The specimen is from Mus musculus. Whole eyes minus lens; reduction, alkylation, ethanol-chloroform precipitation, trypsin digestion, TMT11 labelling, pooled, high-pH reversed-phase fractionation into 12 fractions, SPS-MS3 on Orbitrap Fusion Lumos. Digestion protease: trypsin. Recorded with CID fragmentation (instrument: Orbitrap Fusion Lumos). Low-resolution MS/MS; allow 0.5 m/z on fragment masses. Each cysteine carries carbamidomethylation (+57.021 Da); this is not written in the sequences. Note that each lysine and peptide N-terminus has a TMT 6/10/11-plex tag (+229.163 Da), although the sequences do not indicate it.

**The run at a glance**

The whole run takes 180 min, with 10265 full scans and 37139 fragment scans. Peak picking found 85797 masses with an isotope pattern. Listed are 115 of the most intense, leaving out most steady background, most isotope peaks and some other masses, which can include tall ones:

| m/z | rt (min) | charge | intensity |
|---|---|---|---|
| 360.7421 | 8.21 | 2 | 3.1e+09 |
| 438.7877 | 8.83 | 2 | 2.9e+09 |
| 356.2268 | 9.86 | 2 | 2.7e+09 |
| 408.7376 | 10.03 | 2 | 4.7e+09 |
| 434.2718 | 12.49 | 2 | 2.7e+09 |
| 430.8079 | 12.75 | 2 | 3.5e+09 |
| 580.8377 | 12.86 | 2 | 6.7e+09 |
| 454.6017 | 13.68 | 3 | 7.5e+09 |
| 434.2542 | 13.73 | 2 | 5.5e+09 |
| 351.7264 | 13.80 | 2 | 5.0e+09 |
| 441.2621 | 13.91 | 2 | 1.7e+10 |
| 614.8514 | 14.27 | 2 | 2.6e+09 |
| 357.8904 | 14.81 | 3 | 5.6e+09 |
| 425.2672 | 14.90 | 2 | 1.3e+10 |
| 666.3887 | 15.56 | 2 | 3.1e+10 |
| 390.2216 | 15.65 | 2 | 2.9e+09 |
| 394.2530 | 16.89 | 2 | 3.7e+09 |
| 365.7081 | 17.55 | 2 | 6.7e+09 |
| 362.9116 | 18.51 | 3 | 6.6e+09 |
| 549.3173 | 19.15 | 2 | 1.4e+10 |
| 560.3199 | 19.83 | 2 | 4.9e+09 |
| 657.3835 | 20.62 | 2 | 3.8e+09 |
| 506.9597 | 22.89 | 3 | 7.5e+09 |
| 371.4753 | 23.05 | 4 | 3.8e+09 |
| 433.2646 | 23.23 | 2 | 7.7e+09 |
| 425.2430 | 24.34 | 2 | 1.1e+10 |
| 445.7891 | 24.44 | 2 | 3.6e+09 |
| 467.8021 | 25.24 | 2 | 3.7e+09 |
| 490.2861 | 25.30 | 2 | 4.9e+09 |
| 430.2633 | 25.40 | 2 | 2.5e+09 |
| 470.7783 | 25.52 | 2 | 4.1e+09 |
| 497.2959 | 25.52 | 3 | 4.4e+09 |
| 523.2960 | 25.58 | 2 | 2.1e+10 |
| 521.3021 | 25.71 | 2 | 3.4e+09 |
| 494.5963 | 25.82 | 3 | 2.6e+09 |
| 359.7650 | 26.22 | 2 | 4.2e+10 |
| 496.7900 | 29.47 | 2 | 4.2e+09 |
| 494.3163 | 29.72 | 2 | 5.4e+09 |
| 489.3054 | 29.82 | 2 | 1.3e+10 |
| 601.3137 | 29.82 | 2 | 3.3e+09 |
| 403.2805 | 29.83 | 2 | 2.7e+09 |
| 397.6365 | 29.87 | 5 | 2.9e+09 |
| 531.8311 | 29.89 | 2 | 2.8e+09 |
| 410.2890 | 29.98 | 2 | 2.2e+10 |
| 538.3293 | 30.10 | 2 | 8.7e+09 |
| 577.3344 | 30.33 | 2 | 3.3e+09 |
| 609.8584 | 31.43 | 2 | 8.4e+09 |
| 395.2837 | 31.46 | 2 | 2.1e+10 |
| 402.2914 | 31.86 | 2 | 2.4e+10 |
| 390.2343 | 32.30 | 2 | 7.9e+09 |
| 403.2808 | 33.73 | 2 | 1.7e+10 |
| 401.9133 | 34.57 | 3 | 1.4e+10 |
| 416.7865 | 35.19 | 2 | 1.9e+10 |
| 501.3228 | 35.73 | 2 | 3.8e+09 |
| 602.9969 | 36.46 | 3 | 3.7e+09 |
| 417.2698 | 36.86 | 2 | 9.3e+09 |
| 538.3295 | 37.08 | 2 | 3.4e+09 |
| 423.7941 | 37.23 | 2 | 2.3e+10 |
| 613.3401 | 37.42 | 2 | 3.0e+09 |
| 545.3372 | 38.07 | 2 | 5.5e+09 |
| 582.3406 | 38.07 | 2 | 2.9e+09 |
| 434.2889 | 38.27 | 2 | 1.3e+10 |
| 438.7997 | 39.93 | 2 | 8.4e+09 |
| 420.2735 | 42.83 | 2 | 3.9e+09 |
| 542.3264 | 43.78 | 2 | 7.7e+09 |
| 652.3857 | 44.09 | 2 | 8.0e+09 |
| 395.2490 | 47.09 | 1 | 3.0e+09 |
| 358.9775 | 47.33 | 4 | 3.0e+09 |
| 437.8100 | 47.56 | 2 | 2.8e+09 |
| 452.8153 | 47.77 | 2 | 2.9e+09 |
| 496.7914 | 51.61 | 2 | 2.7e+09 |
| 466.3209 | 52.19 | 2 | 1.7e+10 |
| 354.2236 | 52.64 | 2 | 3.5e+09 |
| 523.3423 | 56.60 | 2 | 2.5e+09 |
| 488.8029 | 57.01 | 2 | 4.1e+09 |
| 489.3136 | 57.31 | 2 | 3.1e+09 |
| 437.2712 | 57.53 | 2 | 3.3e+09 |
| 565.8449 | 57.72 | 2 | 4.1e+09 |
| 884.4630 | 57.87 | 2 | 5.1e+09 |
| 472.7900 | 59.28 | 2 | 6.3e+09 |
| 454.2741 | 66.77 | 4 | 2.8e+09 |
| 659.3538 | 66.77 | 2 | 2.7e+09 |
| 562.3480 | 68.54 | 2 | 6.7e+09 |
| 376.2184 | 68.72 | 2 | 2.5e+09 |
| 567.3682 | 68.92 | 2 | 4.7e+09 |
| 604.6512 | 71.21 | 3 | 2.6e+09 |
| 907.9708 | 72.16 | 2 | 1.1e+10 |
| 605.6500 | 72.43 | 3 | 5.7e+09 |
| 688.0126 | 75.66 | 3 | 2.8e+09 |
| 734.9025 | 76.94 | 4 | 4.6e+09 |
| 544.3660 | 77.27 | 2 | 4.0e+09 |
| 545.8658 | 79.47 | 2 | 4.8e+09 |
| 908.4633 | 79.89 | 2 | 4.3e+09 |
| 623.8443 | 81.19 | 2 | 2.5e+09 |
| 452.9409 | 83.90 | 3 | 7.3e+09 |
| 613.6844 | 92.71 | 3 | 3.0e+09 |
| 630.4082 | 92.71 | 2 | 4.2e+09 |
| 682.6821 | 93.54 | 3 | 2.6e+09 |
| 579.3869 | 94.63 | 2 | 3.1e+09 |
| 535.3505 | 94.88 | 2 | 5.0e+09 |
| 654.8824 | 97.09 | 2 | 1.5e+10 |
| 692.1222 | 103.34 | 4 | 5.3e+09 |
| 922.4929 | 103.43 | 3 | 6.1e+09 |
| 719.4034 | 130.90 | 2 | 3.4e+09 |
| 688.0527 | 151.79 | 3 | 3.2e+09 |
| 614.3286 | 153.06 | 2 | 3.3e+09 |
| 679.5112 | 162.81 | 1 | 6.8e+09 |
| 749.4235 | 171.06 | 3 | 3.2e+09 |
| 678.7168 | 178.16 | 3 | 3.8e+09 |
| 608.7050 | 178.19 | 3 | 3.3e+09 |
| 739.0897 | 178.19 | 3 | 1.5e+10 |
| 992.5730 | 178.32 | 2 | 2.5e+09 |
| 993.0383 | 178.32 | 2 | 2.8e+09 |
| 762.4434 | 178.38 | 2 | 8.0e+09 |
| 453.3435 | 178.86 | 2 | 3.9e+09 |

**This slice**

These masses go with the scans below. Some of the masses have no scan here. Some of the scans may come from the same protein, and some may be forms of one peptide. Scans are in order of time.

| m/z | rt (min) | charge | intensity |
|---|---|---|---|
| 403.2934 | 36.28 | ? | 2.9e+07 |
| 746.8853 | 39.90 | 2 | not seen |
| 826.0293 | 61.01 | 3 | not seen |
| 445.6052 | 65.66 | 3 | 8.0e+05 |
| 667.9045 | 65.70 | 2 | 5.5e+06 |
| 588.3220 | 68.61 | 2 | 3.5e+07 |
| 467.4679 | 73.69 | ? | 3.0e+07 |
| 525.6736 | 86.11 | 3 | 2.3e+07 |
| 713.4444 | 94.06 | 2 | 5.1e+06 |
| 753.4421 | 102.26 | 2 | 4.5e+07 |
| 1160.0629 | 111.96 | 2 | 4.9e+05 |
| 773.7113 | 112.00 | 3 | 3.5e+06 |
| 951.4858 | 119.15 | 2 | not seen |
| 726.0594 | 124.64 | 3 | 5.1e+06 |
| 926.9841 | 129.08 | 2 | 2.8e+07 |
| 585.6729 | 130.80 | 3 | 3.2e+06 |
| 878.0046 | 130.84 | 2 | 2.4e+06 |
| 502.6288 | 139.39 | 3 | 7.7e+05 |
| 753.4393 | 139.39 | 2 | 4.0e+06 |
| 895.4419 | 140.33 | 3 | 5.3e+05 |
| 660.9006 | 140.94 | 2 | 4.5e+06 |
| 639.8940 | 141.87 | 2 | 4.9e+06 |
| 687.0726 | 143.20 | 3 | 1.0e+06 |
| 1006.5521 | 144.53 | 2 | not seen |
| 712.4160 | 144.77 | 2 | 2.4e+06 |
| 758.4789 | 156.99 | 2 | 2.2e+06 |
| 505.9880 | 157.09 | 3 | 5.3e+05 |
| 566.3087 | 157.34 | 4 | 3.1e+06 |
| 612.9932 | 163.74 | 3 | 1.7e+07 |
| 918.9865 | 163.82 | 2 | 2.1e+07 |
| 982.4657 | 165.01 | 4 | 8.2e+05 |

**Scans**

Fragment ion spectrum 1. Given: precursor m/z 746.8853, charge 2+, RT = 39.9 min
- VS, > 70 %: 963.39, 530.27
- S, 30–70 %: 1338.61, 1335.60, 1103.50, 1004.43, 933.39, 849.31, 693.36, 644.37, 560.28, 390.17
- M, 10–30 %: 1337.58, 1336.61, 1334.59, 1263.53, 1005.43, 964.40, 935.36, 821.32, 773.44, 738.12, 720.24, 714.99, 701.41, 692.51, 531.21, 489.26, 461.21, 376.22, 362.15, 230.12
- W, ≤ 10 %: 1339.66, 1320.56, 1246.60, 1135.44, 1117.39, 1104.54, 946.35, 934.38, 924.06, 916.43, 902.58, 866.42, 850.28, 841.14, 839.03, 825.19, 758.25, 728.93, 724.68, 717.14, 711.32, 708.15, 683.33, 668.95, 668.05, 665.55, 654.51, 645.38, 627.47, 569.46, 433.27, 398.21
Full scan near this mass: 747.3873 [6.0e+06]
Call: CVACENPGK
Confidence: very strong, 99%
Other contenders: none found
Protein: E3 SUMO-protein ligase RanBP2 (Ranbp2, Q9ERU9)
What each peak is: 376.22 -> y1 | 433.27 -> y2 | 530.27 -> y3 | 644.37 -> y4 | 773.44 -> y5 | 933.39 -> y6 | 1004.43 -> y7 | 1103.50 -> y8 | 390.17 -> b1 | 489.26 -> b2 | 560.28 -> b3 | 720.24 -> b4 | 849.31 -> b5 | 963.39 -> b6 | 1117.39 -> b8 | 916.43 -> y6-NH3 | 946.35 -> b6-NH3 | 362.15 -> a1 | 461.21 -> a2 | 821.32 -> a5 | 935.36 -> a6 | 738.12 -> p-H2O++ | 531.21 -> y3 M+1 | 645.38 -> y4 M+1 | 850.28 -> b5 M+1 | 934.38 -> y6 M+1 | 964.40 -> b6 M+1 | 1005.43 -> y7 M+1 | 1104.54 -> y8 M+1

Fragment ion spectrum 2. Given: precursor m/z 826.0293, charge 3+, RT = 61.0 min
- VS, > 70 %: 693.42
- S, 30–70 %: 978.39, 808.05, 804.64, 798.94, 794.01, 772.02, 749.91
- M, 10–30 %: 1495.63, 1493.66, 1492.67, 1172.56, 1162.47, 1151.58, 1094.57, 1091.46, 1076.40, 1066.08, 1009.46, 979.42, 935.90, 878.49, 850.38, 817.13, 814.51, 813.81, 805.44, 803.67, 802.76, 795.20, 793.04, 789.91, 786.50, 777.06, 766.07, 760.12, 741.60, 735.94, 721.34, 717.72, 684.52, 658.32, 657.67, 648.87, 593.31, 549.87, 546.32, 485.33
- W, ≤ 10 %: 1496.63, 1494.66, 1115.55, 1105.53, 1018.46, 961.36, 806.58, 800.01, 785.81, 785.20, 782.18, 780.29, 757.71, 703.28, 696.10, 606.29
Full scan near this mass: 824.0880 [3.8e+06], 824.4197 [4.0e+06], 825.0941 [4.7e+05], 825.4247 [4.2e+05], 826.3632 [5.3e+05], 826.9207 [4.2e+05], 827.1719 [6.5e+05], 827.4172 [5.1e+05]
Call: DDENHEESEALQEDM[Oxidation]LGNR
Confidence: very strong, 99%
Other contenders: none found
Protein: Cell division cycle and apoptosis regulator protein 1 (Ccar1, Q8CH18)
What each peak is: 606.29 -> y5 | 721.34 -> y6 | 850.38 -> y7 | 978.39 -> y8 | 1091.46 -> y9 | 546.32 -> y9++ | 1162.47 -> y10 | 703.28 -> b4 | 485.33 -> b6++ | 549.87 -> b7++ | 593.31 -> b8++ | 657.67 -> b9++ | 693.42 -> b10++ | 749.91 -> b11++ | 813.81 -> b12++ | 1066.08 -> b16++ | 1094.57 -> b17++ | 1151.58 -> b18++ | 961.36 -> y8-NH3 | 648.87 -> b9-H2O++ | 878.49 -> b13++ or y15-H2O++ | 979.42 -> y8 M+1

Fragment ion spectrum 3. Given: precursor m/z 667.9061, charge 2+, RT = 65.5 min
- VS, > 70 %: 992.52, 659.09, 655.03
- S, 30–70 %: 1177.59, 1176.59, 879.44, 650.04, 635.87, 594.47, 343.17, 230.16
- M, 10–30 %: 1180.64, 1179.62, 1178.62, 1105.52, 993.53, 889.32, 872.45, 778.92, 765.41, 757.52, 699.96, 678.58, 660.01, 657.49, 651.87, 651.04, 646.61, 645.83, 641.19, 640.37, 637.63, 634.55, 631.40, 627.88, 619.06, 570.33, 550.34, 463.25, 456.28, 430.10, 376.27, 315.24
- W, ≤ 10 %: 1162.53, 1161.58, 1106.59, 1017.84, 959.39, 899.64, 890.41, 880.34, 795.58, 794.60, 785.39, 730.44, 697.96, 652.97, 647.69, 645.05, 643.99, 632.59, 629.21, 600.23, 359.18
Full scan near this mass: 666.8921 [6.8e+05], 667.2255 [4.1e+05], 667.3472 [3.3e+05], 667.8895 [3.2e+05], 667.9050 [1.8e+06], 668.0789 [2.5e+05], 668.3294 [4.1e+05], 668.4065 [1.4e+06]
Call: ILNSQSSK
Confidence: very strong, 99%
Other contenders: none found
Protein: Conserved oligomeric Golgi complex subunit 2 (Cog2, Q921L5)
What each peak is: 376.27 -> y1 | 463.25 -> y2 | 550.34 -> y3 | 765.41 -> y5 | 879.44 -> y6 | 992.52 -> y7 | 343.17 -> b1 | 456.28 -> b2 | 570.33 -> b3 | 657.49 -> b4 | 785.39 -> b5 | 872.45 -> b6 | 959.39 -> b7 | 359.18 -> y1-NH3 | 640.37 -> b4-NH3 | 315.24 -> a1 | 659.09 -> p-H2O++ | 880.34 -> y6 M+1 | 993.53 -> y7 M+1

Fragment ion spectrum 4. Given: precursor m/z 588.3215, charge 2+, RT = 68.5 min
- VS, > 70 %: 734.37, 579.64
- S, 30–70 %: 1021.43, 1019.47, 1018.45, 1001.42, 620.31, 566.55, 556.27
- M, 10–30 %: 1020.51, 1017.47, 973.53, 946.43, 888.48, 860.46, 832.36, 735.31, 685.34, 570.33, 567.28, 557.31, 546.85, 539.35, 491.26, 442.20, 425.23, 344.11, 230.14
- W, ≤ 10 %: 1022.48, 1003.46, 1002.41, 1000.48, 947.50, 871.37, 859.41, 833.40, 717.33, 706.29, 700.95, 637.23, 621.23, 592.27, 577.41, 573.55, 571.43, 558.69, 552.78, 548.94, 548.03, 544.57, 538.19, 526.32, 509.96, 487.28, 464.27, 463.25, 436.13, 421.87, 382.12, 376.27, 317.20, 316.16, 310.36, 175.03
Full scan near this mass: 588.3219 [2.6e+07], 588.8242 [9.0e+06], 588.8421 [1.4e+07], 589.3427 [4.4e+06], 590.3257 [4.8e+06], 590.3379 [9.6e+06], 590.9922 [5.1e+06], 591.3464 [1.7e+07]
Call: NFENPGLR
Confidence: very strong, 99%
Other contenders: none found
Protein: Small integral membrane protein 8 (Smim8, Q9CQQ0)
What each peak is: 175.03 -> y1 | 442.20 -> y4 | 556.27 -> y5 | 685.34 -> y6 | 832.36 -> y7 | 344.11 -> b1 | 491.26 -> b2 | 620.31 -> b3 | 734.37 -> b4 | 888.48 -> b6 | 1001.42 -> b7 | 425.23 -> y4-NH3 | 539.35 -> y5-NH3 | 717.33 -> b4-NH3 | 871.37 -> b6-NH3 | 316.16 -> a1 | 463.25 -> a2 | 592.27 -> a3 | 706.29 -> a4 | 973.53 -> a7 | 579.64 -> p-H2O++ | 557.31 -> y5 M+1 | 621.23 -> b3 M+1 | 735.31 -> b4 M+1 | 833.40 -> y7 M+1 | 1002.41 -> b7 M+1

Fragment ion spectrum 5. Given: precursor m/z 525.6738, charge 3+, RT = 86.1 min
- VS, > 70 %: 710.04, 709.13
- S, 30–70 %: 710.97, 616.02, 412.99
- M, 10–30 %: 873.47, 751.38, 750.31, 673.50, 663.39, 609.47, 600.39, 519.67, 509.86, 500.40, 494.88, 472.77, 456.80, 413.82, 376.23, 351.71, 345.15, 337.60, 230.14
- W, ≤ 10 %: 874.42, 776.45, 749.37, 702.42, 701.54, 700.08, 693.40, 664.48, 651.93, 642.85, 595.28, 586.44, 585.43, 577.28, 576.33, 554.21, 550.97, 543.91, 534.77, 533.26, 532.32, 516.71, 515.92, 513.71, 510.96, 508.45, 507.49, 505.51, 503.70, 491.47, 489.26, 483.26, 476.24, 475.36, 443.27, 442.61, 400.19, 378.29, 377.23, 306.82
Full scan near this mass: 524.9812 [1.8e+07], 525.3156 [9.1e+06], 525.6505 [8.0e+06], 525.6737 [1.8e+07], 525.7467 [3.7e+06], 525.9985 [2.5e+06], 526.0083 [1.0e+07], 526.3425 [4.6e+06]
Call: DKPLSSIK
Confidence: very strong, 99%
Other contenders: none found
Protein: Serine/threonine-protein kinase BRSK1 (Brsk1, Q5RJI5) (or a close relative)
What each peak is: 376.23 -> y1 | 489.26 -> y2 | 576.33 -> y3 | 663.39 -> y4 | 776.45 -> y5 | 873.47 -> y6 | 616.02 -> y7++ | 345.15 -> b1 | 351.71 -> b2++ | 456.80 -> b4++ | 500.40 -> b5++ | 543.91 -> b6++ | 600.39 -> b7++ | 519.67 -> p-H2O+++ | 577.28 -> y3 M+1 | 664.48 -> y4 M+1 | 874.42 -> y6 M+1

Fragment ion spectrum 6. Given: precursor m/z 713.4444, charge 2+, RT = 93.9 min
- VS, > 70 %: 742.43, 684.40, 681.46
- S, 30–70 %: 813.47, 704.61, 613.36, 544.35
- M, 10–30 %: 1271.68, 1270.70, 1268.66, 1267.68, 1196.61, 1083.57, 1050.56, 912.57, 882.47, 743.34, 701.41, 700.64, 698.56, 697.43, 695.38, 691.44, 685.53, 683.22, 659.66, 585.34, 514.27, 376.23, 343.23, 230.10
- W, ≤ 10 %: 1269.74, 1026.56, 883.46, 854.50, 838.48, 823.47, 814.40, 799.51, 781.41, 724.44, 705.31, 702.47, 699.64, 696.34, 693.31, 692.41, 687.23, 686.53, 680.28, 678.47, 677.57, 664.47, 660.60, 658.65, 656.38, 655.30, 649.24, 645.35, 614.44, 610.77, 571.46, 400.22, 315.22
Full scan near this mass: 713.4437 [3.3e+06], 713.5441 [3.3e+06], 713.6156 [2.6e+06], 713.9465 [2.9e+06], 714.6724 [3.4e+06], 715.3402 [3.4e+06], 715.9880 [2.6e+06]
Call: LGNVAPTPAK
Confidence: very strong, 99%
Other contenders: none found
Protein: Treacle protein (Tcof1, O08784)
What each peak is: 376.23 -> y1 | 544.35 -> y3 | 645.35 -> y4 | 742.43 -> y5 | 813.47 -> y6 | 912.57 -> y7 | 1026.56 -> y8 | 1083.57 -> y9 | 343.23 -> b1 | 400.22 -> b2 | 514.27 -> b3 | 613.36 -> b4 | 684.40 -> b5 | 781.41 -> b6 | 882.47 -> b7 | 1050.56 -> b9 | 724.44 -> y5-H2O | 315.22 -> a1 | 585.34 -> a4 | 656.38 -> a5 | 854.50 -> a7 | 704.61 -> p-H2O++ | 614.44 -> b4 M+1 | 685.53 -> b5 M+1 | 743.34 -> y5 M+1 | 814.40 -> y6 M+1 | 883.46 -> b7 M+1

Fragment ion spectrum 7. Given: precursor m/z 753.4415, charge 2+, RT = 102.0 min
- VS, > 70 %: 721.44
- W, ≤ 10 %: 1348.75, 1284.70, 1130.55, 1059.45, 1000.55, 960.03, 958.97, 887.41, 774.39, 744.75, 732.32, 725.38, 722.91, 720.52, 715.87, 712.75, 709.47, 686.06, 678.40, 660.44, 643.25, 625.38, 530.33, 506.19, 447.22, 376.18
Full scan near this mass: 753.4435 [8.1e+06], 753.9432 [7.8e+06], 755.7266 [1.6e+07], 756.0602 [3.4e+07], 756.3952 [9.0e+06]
Call: M[Oxidation]ELINNVAK
Confidence: strong, 90%
Other contenders: none found
Protein: ATP synthase F(1) complex catalytic subunit beta, mitochondrial (Atp5f1b, P56480)
What each peak is: 376.18 -> y1 | 447.22 -> y2 | 506.19 -> b2 | 732.32 -> b4 | 1059.45 -> b7 | 1130.55 -> b8

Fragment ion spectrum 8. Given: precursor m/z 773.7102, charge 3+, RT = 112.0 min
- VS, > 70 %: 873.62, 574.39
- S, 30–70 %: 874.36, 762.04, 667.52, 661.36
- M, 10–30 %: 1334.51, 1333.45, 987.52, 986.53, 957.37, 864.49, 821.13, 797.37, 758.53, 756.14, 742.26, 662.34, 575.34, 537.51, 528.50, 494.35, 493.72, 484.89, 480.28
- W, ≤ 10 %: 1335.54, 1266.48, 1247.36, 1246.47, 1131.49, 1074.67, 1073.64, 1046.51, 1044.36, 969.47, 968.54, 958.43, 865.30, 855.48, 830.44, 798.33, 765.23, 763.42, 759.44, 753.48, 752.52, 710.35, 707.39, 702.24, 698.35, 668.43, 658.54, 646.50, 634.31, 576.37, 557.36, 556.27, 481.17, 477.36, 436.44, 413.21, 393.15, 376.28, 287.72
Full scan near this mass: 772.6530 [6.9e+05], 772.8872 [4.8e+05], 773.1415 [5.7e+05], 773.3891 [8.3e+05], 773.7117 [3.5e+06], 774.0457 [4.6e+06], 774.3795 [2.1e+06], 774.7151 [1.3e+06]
Call: YSPGYCSSDSPLDSPTK
Confidence: very strong, 99%
Other contenders: none found
Protein: Diacylglycerol lipase-beta (Daglb, Q91WC9)
What each peak is: 376.28 -> y1 | 477.36 -> y2 | 574.39 -> y3 | 287.72 -> y3++ | 661.36 -> y4 | 986.53 -> y7 | 493.72 -> y7++ | 1073.64 -> y8 | 537.51 -> y8++ | 762.04 -> y12++ | 393.15 -> b1 | 480.28 -> b2 | 634.31 -> b4 | 797.37 -> b5 | 957.37 -> b6 | 1044.36 -> b7 | 1131.49 -> b8 | 1246.47 -> b9 | 1333.45 -> b10 | 667.52 -> b10++ | 873.62 -> b14++ | 556.27 -> y3-H2O | 968.54 -> y7-H2O | 528.50 -> y8-H2O++ | 763.42 -> b12-H2O++ | 864.49 -> b14-H2O++ | 481.17 -> b2 M+1 | 575.34 -> y3 M+1 | 662.34 -> y4 M+1 | 798.33 -> b5 M+1 | 958.43 -> b6 M+1 | 1074.67 -> y8 M+1 | 1247.36 -> b9 M+1 | 1334.51 -> b10 M+1

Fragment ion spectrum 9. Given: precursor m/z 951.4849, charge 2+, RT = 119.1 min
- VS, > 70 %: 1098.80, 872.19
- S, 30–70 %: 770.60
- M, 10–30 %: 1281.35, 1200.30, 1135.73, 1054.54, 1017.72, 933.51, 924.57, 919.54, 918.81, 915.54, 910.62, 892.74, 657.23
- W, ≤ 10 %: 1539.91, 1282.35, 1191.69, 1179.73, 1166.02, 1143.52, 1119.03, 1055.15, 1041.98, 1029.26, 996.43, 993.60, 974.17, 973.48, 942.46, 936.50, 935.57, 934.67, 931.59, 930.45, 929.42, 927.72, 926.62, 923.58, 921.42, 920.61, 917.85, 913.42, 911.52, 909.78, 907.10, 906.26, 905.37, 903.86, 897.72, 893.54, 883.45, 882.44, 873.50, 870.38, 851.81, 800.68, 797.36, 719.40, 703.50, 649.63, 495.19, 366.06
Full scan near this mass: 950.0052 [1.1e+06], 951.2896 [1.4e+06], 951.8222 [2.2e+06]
Call: unknown

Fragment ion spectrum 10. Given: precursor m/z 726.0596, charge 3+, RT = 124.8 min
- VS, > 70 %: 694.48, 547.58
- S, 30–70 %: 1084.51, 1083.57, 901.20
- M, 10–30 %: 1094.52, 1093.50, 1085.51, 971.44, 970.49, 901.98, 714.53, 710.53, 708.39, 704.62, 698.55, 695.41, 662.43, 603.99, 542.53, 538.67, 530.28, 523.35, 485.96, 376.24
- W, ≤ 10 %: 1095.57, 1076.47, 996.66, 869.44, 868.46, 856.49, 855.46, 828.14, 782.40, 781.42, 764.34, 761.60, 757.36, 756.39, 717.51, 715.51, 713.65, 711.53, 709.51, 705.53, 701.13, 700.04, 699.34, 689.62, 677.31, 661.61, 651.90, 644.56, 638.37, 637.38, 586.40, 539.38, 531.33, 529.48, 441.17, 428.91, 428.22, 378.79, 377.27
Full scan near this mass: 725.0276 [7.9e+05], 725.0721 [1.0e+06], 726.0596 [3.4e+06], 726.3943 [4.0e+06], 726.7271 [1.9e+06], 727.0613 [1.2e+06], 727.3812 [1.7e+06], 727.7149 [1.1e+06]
Call: ATQPEVDLPQSSGNFK
Confidence: very strong, 99%
Other contenders: none found
Protein: Sharpin (Sharpin, Q91WA6)
What each peak is: 376.24 -> y1 | 523.35 -> y2 | 637.38 -> y3 | 694.48 -> y4 | 781.42 -> y5 | 868.46 -> y6 | 996.66 -> y7 | 1093.50 -> y8 | 547.58 -> y8++ | 603.99 -> y9++ | 530.28 -> b3 | 756.39 -> b5 | 855.46 -> b6 | 970.49 -> b7 | 485.96 -> b7++ | 1083.57 -> b8 | 542.53 -> b8++ | 698.55 -> b11++ | 901.20 -> b15++ | 377.27 -> y1 M+1 | 531.33 -> b3 M+1 | 638.37 -> y3 M+1 | 695.41 -> y4 M+1 | 757.36 -> b5 M+1 | 782.40 -> y5 M+1 | 856.49 -> b6 M+1 | 869.44 -> y6 M+1 | 971.44 -> b7 M+1 | 1084.51 -> b8 M+1

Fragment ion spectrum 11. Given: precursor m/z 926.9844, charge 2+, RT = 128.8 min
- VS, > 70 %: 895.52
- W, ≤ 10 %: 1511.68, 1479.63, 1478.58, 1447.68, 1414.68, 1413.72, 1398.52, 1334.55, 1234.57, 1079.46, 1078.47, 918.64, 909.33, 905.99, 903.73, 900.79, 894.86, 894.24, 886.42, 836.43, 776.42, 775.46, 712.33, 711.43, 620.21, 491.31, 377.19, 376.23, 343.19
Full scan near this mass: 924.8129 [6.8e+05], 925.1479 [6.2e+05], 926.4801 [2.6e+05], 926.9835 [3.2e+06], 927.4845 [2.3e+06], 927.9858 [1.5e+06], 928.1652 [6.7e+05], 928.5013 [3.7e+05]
Call: ILGM[Oxidation]DELSEEDK
Confidence: strong, 90%
Other contenders: none found
Protein: ATP synthase F(1) complex catalytic subunit beta, mitochondrial (Atp5f1b, P56480)
What each peak is: 376.23 -> y1 | 491.31 -> y2 | 836.43 -> y5 | 1078.47 -> y7 | 343.19 -> b1 | 886.42 -> b6-H2O | 377.19 -> y1 M+1

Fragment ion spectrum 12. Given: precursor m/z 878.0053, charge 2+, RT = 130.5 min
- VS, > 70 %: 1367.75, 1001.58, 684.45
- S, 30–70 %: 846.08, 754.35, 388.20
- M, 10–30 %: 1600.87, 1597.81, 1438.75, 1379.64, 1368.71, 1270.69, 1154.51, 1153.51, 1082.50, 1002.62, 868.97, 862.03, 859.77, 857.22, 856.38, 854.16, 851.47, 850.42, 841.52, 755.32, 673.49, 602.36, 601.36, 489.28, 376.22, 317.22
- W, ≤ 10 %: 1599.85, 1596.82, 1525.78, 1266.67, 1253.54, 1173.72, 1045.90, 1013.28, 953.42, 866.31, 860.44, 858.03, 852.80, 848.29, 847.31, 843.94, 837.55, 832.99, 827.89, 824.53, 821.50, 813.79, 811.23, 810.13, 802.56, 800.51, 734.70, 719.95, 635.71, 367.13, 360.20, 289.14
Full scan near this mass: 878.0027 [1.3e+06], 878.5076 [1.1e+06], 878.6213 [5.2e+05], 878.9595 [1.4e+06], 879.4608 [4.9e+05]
Call: SAPPGDGAAEALLK
Confidence: very strong, 99%
Other contenders: none found
Protein: Fatty acid desaturase 6 (Fads6, Q80UG1)
What each peak is: 376.22 -> y1 | 489.28 -> y2 | 602.36 -> y3 | 673.49 -> y4 | 802.56 -> y5 | 1001.58 -> y8 | 1173.72 -> y10 | 1270.69 -> y11 | 635.71 -> y11++ | 1367.75 -> y12 | 684.45 -> y12++ | 1438.75 -> y13 | 719.95 -> y13++ | 317.22 -> b1 | 388.20 -> b2 | 754.35 -> b6 | 953.42 -> b9 | 1082.50 -> b10 | 1153.51 -> b11 | 1266.67 -> b12 | 1379.64 -> b13 | 289.14 -> a1 | 360.20 -> a2 | 868.97 -> p-H2O++ | 755.32 -> b6 M+1 | 1002.62 -> y8 M+1 | 1368.71 -> y12 M+1

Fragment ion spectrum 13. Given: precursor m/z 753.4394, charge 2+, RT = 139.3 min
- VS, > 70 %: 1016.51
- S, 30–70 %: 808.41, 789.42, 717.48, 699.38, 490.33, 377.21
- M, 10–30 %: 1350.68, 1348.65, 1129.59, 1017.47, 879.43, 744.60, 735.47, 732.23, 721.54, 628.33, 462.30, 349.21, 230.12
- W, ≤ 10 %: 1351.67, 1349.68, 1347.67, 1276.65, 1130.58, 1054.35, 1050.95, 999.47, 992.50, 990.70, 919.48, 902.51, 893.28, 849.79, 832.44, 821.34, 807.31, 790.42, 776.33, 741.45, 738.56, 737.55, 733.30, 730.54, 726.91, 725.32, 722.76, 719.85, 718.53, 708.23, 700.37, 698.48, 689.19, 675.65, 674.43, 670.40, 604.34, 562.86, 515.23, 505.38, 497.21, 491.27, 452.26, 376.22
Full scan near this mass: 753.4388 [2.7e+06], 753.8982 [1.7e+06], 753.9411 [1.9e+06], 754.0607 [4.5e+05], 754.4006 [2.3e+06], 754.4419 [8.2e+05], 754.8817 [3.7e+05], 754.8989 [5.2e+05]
Call: FLPSDINGGK
Confidence: very strong, 99%
Other contenders: none found
Protein: Tudor domain-containing protein 3 (Tdrd3, Q91W18)
What each peak is: 376.22 -> y1 | 604.34 -> y4 | 717.48 -> y5 | 832.44 -> y6 | 919.48 -> y7 | 1016.51 -> y8 | 1129.59 -> y9 | 377.21 -> b1 | 674.43 -> b4 | 789.42 -> b5 | 902.51 -> b6 | 1130.58 -> b9 | 349.21 -> a1 | 462.30 -> a2 | 490.33 -> y3 or b2 | 744.60 -> p-H2O++ | 718.53 -> y5 M+1 | 790.42 -> b5 M+1 | 1017.47 -> y8 M+1

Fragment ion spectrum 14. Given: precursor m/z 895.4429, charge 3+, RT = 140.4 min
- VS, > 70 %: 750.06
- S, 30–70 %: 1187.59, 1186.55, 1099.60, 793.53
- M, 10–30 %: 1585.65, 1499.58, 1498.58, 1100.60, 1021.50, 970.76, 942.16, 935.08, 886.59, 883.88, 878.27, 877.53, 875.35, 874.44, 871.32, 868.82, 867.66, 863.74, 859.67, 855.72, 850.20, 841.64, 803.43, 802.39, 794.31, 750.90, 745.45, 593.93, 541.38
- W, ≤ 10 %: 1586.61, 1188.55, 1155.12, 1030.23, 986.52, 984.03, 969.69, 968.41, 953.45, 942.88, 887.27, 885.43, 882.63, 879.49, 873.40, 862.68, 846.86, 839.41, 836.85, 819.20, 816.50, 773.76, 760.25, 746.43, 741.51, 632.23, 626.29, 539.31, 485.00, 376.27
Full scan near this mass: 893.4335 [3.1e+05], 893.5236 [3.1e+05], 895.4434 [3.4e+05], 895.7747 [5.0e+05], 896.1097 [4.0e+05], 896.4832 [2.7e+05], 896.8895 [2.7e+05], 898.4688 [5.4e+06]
Call: AEAMLGPSLSPGQDSEGDSSYK
Confidence: strong, 90%
Other contenders: none found
Protein: Macrophage colony-stimulating factor 1 receptor (Csf1r, P09581)
What each peak is: 376.27 -> y1 | 539.31 -> y2 | 626.29 -> y3 | 885.43 -> y6 | 1498.58 -> y12 | 750.06 -> y12++ | 1585.65 -> y13 | 793.53 -> y13++ | 850.20 -> y14++ | 942.16 -> y16++ | 970.76 -> y17++ | 632.23 -> b4 | 745.45 -> b5 | 802.39 -> b6 | 986.52 -> b8 | 1099.60 -> b9 | 1186.55 -> b10 | 593.93 -> b10++ | 1030.23 -> b19++ | 1155.12 -> b21++ | 968.41 -> b8-H2O | 746.43 -> b5 M+1 | 1100.60 -> b9 M+1 | 1187.59 -> b10 M+1 | 1499.58 -> y12 M+1 | 1586.61 -> y13 M+1

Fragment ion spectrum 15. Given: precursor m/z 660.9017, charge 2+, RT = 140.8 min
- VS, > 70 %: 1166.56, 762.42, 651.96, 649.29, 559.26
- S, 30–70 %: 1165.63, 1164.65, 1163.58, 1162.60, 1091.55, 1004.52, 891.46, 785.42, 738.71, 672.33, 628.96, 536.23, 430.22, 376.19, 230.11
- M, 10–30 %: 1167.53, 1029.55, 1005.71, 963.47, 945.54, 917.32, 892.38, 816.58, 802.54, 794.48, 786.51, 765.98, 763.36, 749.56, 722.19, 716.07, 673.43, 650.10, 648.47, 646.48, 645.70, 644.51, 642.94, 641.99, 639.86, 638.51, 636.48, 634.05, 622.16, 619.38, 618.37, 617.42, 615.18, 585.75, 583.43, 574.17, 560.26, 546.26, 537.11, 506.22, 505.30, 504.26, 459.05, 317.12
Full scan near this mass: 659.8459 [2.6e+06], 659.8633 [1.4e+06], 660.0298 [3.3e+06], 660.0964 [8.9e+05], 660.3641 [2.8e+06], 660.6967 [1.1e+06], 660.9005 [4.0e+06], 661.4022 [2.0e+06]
Call: SLEILCK
Confidence: strong, 90%
Other contenders: none found
What each peak is: 376.19 -> y1 | 536.23 -> y2 | 649.29 -> y3 | 762.42 -> y4 | 891.46 -> y5 | 1004.52 -> y6 | 317.12 -> b1 | 430.22 -> b2 | 559.26 -> b3 | 672.33 -> b4 | 785.42 -> b5 | 945.54 -> b6 | 651.96 -> p-H2O++ | 537.11 -> y2 M+1 | 560.26 -> b3 M+1 | 650.10 -> y3 M+1 | 673.43 -> b4 M+1 | 763.36 -> y4 M+1 | 786.51 -> b5 M+1 | 892.38 -> y5 M+1 | 1005.71 -> y6 M+1

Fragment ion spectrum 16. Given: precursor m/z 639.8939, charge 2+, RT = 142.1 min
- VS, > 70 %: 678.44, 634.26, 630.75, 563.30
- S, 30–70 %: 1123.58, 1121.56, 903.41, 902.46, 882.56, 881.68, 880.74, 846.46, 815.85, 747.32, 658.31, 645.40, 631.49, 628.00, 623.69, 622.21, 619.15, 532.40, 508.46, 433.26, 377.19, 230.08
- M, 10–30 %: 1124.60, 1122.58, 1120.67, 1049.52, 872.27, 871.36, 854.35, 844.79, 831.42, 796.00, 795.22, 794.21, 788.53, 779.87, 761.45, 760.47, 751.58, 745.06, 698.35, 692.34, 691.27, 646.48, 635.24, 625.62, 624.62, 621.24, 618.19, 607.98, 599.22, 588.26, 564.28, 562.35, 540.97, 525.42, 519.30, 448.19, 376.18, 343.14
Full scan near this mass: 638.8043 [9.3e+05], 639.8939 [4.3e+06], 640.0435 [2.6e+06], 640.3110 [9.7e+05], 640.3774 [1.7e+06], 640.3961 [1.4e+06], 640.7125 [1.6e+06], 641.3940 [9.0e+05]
Call: FAADLVGK
Confidence: very strong, 99%
Other contenders: none found
Protein: A kinase anchor protein 11 (Akap11, E9Q777)
What each peak is: 376.18 -> y1 | 433.26 -> y2 | 532.40 -> y3 | 645.40 -> y4 | 760.47 -> y5 | 831.42 -> y6 | 902.46 -> y7 | 377.19 -> b1 | 448.19 -> b2 | 519.30 -> b3 | 634.26 -> b4 | 747.32 -> b5 | 846.46 -> b6 | 630.75 -> p-H2O++ | 635.24 -> b4 M+1 | 646.48 -> y4 M+1

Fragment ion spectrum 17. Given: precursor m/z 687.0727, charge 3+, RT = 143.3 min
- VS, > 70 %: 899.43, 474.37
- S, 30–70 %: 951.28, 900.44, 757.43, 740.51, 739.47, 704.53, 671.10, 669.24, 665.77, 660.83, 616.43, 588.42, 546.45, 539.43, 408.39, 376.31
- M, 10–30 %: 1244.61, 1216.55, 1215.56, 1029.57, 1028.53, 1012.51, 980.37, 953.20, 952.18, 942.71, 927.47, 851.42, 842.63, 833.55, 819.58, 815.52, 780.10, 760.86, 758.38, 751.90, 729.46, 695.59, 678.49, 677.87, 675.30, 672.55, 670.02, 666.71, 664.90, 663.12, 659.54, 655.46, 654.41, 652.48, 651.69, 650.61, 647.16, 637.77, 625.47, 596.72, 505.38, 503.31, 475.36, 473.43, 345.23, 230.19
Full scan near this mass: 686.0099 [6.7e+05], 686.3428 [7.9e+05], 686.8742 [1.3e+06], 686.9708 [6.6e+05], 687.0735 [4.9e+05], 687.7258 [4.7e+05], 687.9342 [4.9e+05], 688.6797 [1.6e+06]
Call: KLDFETQSLYK
Confidence: very strong, 99%
Other contenders: none found
Protein: Protocadherin Fat 4 (Fat4, Q2PZL6)
What each peak is: 376.31 -> y1 | 539.43 -> y2 | 652.48 -> y3 | 739.47 -> y4 | 1244.61 -> y8 | 815.52 -> b3 | 408.39 -> b3++ | 546.45 -> b5++ | 660.83 -> b7++ | 704.53 -> b8++ | 760.86 -> b9++ | 842.63 -> b10++ | 695.59 -> b8-H2O++ | 833.55 -> b10-H2O++ | 672.55 -> a2

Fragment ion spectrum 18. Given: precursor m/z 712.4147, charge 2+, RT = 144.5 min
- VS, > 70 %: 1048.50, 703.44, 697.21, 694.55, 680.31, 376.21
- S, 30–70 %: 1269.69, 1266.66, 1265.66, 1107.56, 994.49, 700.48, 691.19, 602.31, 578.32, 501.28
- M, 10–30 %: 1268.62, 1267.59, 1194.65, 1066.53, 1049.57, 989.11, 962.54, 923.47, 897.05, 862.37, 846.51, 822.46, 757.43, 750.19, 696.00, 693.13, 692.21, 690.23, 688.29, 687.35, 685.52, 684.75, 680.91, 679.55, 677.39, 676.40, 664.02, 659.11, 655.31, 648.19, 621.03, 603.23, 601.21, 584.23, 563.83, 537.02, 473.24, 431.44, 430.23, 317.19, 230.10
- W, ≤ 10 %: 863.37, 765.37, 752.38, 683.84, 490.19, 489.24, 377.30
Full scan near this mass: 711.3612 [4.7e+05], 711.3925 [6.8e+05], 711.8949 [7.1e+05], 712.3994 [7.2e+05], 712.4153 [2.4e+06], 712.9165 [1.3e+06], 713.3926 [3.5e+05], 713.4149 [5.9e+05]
Call: SIATLMSDK
Confidence: very strong, 99%
Other contenders: none found
Protein: Anion exchange protein 3 (Slc4a3, P16283)
What each peak is: 376.21 -> y1 | 578.32 -> y3 | 822.46 -> y5 | 923.47 -> y6 | 994.49 -> y7 | 1107.56 -> y8 | 317.19 -> b1 | 430.23 -> b2 | 501.28 -> b3 | 602.31 -> b4 | 846.51 -> b6 | 1048.50 -> b8 | 584.23 -> b4-H2O | 473.24 -> a3 or y2-H2O | 703.44 -> p-H2O++ | 377.30 -> y1 M+1 | 603.23 -> b4 M+1 | 1049.57 -> b8 M+1

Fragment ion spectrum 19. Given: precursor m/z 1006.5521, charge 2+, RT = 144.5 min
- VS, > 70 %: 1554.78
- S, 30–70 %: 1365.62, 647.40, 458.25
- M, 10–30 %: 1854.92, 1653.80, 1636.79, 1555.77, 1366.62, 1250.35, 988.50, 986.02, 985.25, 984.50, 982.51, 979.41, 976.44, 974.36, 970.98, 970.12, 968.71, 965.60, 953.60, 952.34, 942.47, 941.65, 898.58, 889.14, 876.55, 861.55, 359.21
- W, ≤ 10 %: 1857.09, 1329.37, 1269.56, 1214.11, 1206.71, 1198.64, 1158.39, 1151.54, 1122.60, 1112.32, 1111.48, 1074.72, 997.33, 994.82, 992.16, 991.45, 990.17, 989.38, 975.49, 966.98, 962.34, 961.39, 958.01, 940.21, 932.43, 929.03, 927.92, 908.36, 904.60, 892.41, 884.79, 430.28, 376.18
Call: EVPSTASSYVDSALK
Confidence: very strong, 99%
Other contenders: none found
Protein: Conserved oligomeric Golgi complex subunit 2 (Cog2, Q921L5)
What each peak is: 376.18 -> y1 | 647.40 -> y4 | 861.55 -> y6 | 1111.48 -> y8 | 1198.64 -> y9 | 1269.56 -> y10 | 1554.78 -> y13 | 1653.80 -> y14 | 359.21 -> b1 | 458.25 -> b2 | 988.50 -> b8 | 1151.54 -> b9 | 1365.62 -> b11 | 1636.79 -> b14 | 430.28 -> a2 | 997.33 -> p-H2O++ | 989.38 -> b8 M+1 | 1112.32 -> y8 M+1 | 1366.62 -> b11 M+1 | 1555.77 -> y13 M+1

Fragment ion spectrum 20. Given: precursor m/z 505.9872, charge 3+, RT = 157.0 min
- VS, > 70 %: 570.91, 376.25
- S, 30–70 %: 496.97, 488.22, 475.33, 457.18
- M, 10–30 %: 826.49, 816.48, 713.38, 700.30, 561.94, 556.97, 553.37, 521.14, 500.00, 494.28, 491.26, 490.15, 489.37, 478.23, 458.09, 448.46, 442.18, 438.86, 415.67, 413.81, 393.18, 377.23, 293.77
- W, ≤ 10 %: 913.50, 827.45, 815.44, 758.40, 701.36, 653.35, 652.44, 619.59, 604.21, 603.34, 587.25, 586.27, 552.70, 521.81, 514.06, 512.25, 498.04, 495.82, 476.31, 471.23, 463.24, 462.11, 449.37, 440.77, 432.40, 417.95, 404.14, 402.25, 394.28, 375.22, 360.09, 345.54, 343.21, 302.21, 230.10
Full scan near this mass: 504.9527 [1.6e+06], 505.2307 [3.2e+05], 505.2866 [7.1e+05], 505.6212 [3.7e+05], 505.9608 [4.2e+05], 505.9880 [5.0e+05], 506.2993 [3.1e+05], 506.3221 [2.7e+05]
Call: IQLELSQVK
Confidence: very strong, 99%
Other contenders: none found
Protein: Myosin-7B (Myh7b, A2AQP0)
What each peak is: 376.25 -> y1 | 475.33 -> y2 | 603.34 -> y3 | 302.21 -> y3++ | 402.25 -> y5++ | 343.21 -> b1 | 471.23 -> b2 | 713.38 -> b4 | 826.49 -> b5 | 413.81 -> b5++ | 913.50 -> b6 | 457.18 -> b6++ | 521.14 -> b7++ | 570.91 -> b8++ | 448.46 -> b6-H2O++ | 561.94 -> b8-H2O++ | 500.00 -> p-H2O+++ | 377.23 -> y1 M+1 | 476.31 -> y2 M+1 | 827.45 -> b5 M+1

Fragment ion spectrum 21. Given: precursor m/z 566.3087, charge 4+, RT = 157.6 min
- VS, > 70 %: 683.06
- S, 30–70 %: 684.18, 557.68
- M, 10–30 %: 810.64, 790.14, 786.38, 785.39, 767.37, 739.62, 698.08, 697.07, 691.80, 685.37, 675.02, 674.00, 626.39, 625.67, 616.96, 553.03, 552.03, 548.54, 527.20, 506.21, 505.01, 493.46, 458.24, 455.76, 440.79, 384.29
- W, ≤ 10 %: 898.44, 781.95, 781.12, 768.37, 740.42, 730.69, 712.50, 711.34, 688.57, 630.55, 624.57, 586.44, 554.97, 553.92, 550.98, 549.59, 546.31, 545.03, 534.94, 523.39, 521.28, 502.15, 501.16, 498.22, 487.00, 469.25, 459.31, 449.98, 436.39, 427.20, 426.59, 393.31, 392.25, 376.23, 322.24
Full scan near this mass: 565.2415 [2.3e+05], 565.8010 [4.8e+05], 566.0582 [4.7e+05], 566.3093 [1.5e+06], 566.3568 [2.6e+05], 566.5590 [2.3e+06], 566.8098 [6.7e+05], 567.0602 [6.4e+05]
Call: none found

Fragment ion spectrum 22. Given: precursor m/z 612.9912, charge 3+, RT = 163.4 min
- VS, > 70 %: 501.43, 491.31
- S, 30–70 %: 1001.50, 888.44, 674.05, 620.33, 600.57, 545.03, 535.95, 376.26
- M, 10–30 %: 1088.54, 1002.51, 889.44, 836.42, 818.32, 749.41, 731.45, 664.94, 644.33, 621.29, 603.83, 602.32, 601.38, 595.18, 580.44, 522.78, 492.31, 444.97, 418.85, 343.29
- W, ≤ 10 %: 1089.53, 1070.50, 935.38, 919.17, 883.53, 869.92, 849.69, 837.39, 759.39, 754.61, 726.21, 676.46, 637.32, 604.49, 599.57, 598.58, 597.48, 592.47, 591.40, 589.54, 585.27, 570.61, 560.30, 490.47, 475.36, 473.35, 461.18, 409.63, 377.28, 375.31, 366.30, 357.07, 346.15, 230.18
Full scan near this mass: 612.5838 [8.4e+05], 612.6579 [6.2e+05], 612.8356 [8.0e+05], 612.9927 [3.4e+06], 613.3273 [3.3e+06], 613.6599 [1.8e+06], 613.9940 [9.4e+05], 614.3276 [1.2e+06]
Against scan 11, the neutral mass is about 16.00 Da lighter. Recurring here: that scan's b1, y1, y2 and y5.
Call: ILGMDELSEEDK
Confidence: very strong, 99%
Other contenders: none found
Protein: ATP synthase F(1) complex catalytic subunit beta, mitochondrial (Atp5f1b, P56480)
What each peak is: 376.26 -> y1 | 491.31 -> y2 | 620.33 -> y3 | 749.41 -> y4 | 375.31 -> y4++ | 836.42 -> y5 | 418.85 -> y5++ | 475.36 -> y6++ | 597.48 -> y8++ | 343.29 -> b1 | 644.33 -> b4 | 759.39 -> b5 | 888.44 -> b6 | 444.97 -> b6++ | 1001.50 -> b7 | 501.43 -> b7++ | 1088.54 -> b8 | 545.03 -> b8++ | 674.05 -> b10++ | 473.35 -> y2-H2O | 1070.50 -> b8-H2O | 535.95 -> b8-H2O++ | 600.57 -> b9-H2O++ | 664.94 -> b10-H2O++ | 377.28 -> y1 M+1 | 492.31 -> y2 M+1 | 621.29 -> y3 M+1 | 837.39 -> y5 M+1 | 889.44 -> b6 M+1 | 1002.51 -> b7 M+1 | 1089.53 -> b8 M+1

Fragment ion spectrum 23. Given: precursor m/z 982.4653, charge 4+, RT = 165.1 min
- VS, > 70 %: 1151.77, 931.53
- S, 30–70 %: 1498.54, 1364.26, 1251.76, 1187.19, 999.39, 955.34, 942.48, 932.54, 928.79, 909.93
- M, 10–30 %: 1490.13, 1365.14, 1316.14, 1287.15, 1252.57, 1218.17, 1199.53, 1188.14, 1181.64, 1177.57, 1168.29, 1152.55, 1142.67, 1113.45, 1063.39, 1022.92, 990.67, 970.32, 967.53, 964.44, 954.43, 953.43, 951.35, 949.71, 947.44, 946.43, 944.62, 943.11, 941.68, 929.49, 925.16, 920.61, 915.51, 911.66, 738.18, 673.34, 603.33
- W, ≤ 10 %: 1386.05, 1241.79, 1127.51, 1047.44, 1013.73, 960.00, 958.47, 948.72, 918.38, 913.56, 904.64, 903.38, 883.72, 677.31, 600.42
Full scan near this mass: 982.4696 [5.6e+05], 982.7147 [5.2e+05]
Call: ILFQEAPNGPGAEAPEEEELTPCSQEAEPYTHR as its M+1 isotope
Confidence: strong, 90%
Other contenders: none found
Protein: Serine/threonine-protein kinase TAO2 (Taok2, Q6ZQ29)
What each peak is: 673.34 -> y5 | 1151.77 -> y19++ | 1187.19 -> y20++ | 1251.76 -> y21++ | 1287.15 -> y22++ | 1364.26 -> y24++ | 909.93 -> y24+++ | 928.79 -> y25+++ | 1498.54 -> y27++ | 999.39 -> y27+++ | 603.33 -> b3 | 931.53 -> b6 | 1142.67 -> b8 | 990.67 -> b17++ | 1113.45 -> y9-NH3 | 913.56 -> b6-H2O | 1181.64 -> b9-H2O | 1199.53 -> b9 or y10-H2O | 932.54 -> b6 M+1

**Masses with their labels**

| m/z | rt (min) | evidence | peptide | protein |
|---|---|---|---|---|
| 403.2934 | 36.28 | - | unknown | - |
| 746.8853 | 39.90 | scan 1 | CVACENPGK | Ranbp2 |
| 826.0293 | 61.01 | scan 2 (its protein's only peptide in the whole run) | DDENHEESEALQEDM[Oxidation]LGNR | Ccar1 (rests on one peptide) |
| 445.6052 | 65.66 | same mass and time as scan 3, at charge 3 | ILNSQSSK | Cog2 |
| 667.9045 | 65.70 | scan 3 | ILNSQSSK | Cog2 |
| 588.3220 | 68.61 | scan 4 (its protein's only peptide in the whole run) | NFENPGLR | Smim8 (rests on one peptide) |
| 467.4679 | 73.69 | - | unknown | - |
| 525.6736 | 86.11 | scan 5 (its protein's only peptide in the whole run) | DKPLSSIK | Brsk1 (or a close relative) (rests on one peptide) |
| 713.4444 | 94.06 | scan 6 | LGNVAPTPAK | Tcof1 |
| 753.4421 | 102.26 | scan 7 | M[Oxidation]ELINNVAK | Atp5f1b |
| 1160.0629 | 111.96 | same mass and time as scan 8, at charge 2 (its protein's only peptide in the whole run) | YSPGYCSSDSPLDSPTK | Daglb (rests on one peptide) |
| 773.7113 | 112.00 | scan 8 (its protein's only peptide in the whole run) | YSPGYCSSDSPLDSPTK | Daglb (rests on one peptide) |
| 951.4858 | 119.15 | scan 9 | unknown | - |
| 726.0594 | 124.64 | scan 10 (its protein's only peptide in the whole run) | ATQPEVDLPQSSGNFK | Sharpin (rests on one peptide) |
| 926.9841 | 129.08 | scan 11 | ILGM[Oxidation]DELSEEDK | Atp5f1b |
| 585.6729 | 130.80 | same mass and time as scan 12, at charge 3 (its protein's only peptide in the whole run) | SAPPGDGAAEALLK | Fads6 (rests on one peptide) |
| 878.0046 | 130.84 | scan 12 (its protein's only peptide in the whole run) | SAPPGDGAAEALLK | Fads6 (rests on one peptide) |
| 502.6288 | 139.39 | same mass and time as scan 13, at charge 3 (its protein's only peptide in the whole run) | FLPSDINGGK | Tdrd3 (rests on one peptide) |
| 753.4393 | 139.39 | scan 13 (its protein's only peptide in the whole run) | FLPSDINGGK | Tdrd3 (rests on one peptide) |
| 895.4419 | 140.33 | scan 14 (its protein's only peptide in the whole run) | AEAMLGPSLSPGQDSEGDSSYK | Csf1r (rests on one peptide) |
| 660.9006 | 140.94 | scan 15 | SLEILCK | - |
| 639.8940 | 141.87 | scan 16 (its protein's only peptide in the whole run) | FAADLVGK | Akap11 (rests on one peptide) |
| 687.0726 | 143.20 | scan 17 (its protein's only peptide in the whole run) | KLDFETQSLYK | Fat4 (rests on one peptide) |
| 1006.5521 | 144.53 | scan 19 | EVPSTASSYVDSALK | Cog2 |
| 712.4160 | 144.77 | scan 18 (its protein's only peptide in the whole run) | SIATLMSDK | Slc4a3 (rests on one peptide) |
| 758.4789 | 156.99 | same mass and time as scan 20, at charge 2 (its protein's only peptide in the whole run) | IQLELSQVK | Myh7b (rests on one peptide) |
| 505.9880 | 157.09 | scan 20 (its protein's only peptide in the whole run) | IQLELSQVK | Myh7b (rests on one peptide) |
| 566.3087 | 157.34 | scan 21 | unknown | - |
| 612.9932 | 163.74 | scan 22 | ILGMDELSEEDK | Atp5f1b |
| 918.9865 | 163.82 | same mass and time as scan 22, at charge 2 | ILGMDELSEEDK | Atp5f1b |
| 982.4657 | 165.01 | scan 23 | ILFQEAPNGPGAEAPEEEELTPCSQEAEPYTHR as its M+1 isotope | Taok2 |

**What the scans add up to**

- Scans 3 and 19: 2 peptides of Conserved oligomeric Golgi complex subunit 2 (Cog2, Q921L5). These scans cover residues 146-153 and 591-605 of its 731 residues.
- Scans 7, 11 and 22: 2 peptides of ATP synthase F(1) complex catalytic subunit beta, mitochondrial (Atp5f1b, P56480). These scans cover residues 217-225 and 440-451 of its 529 residues.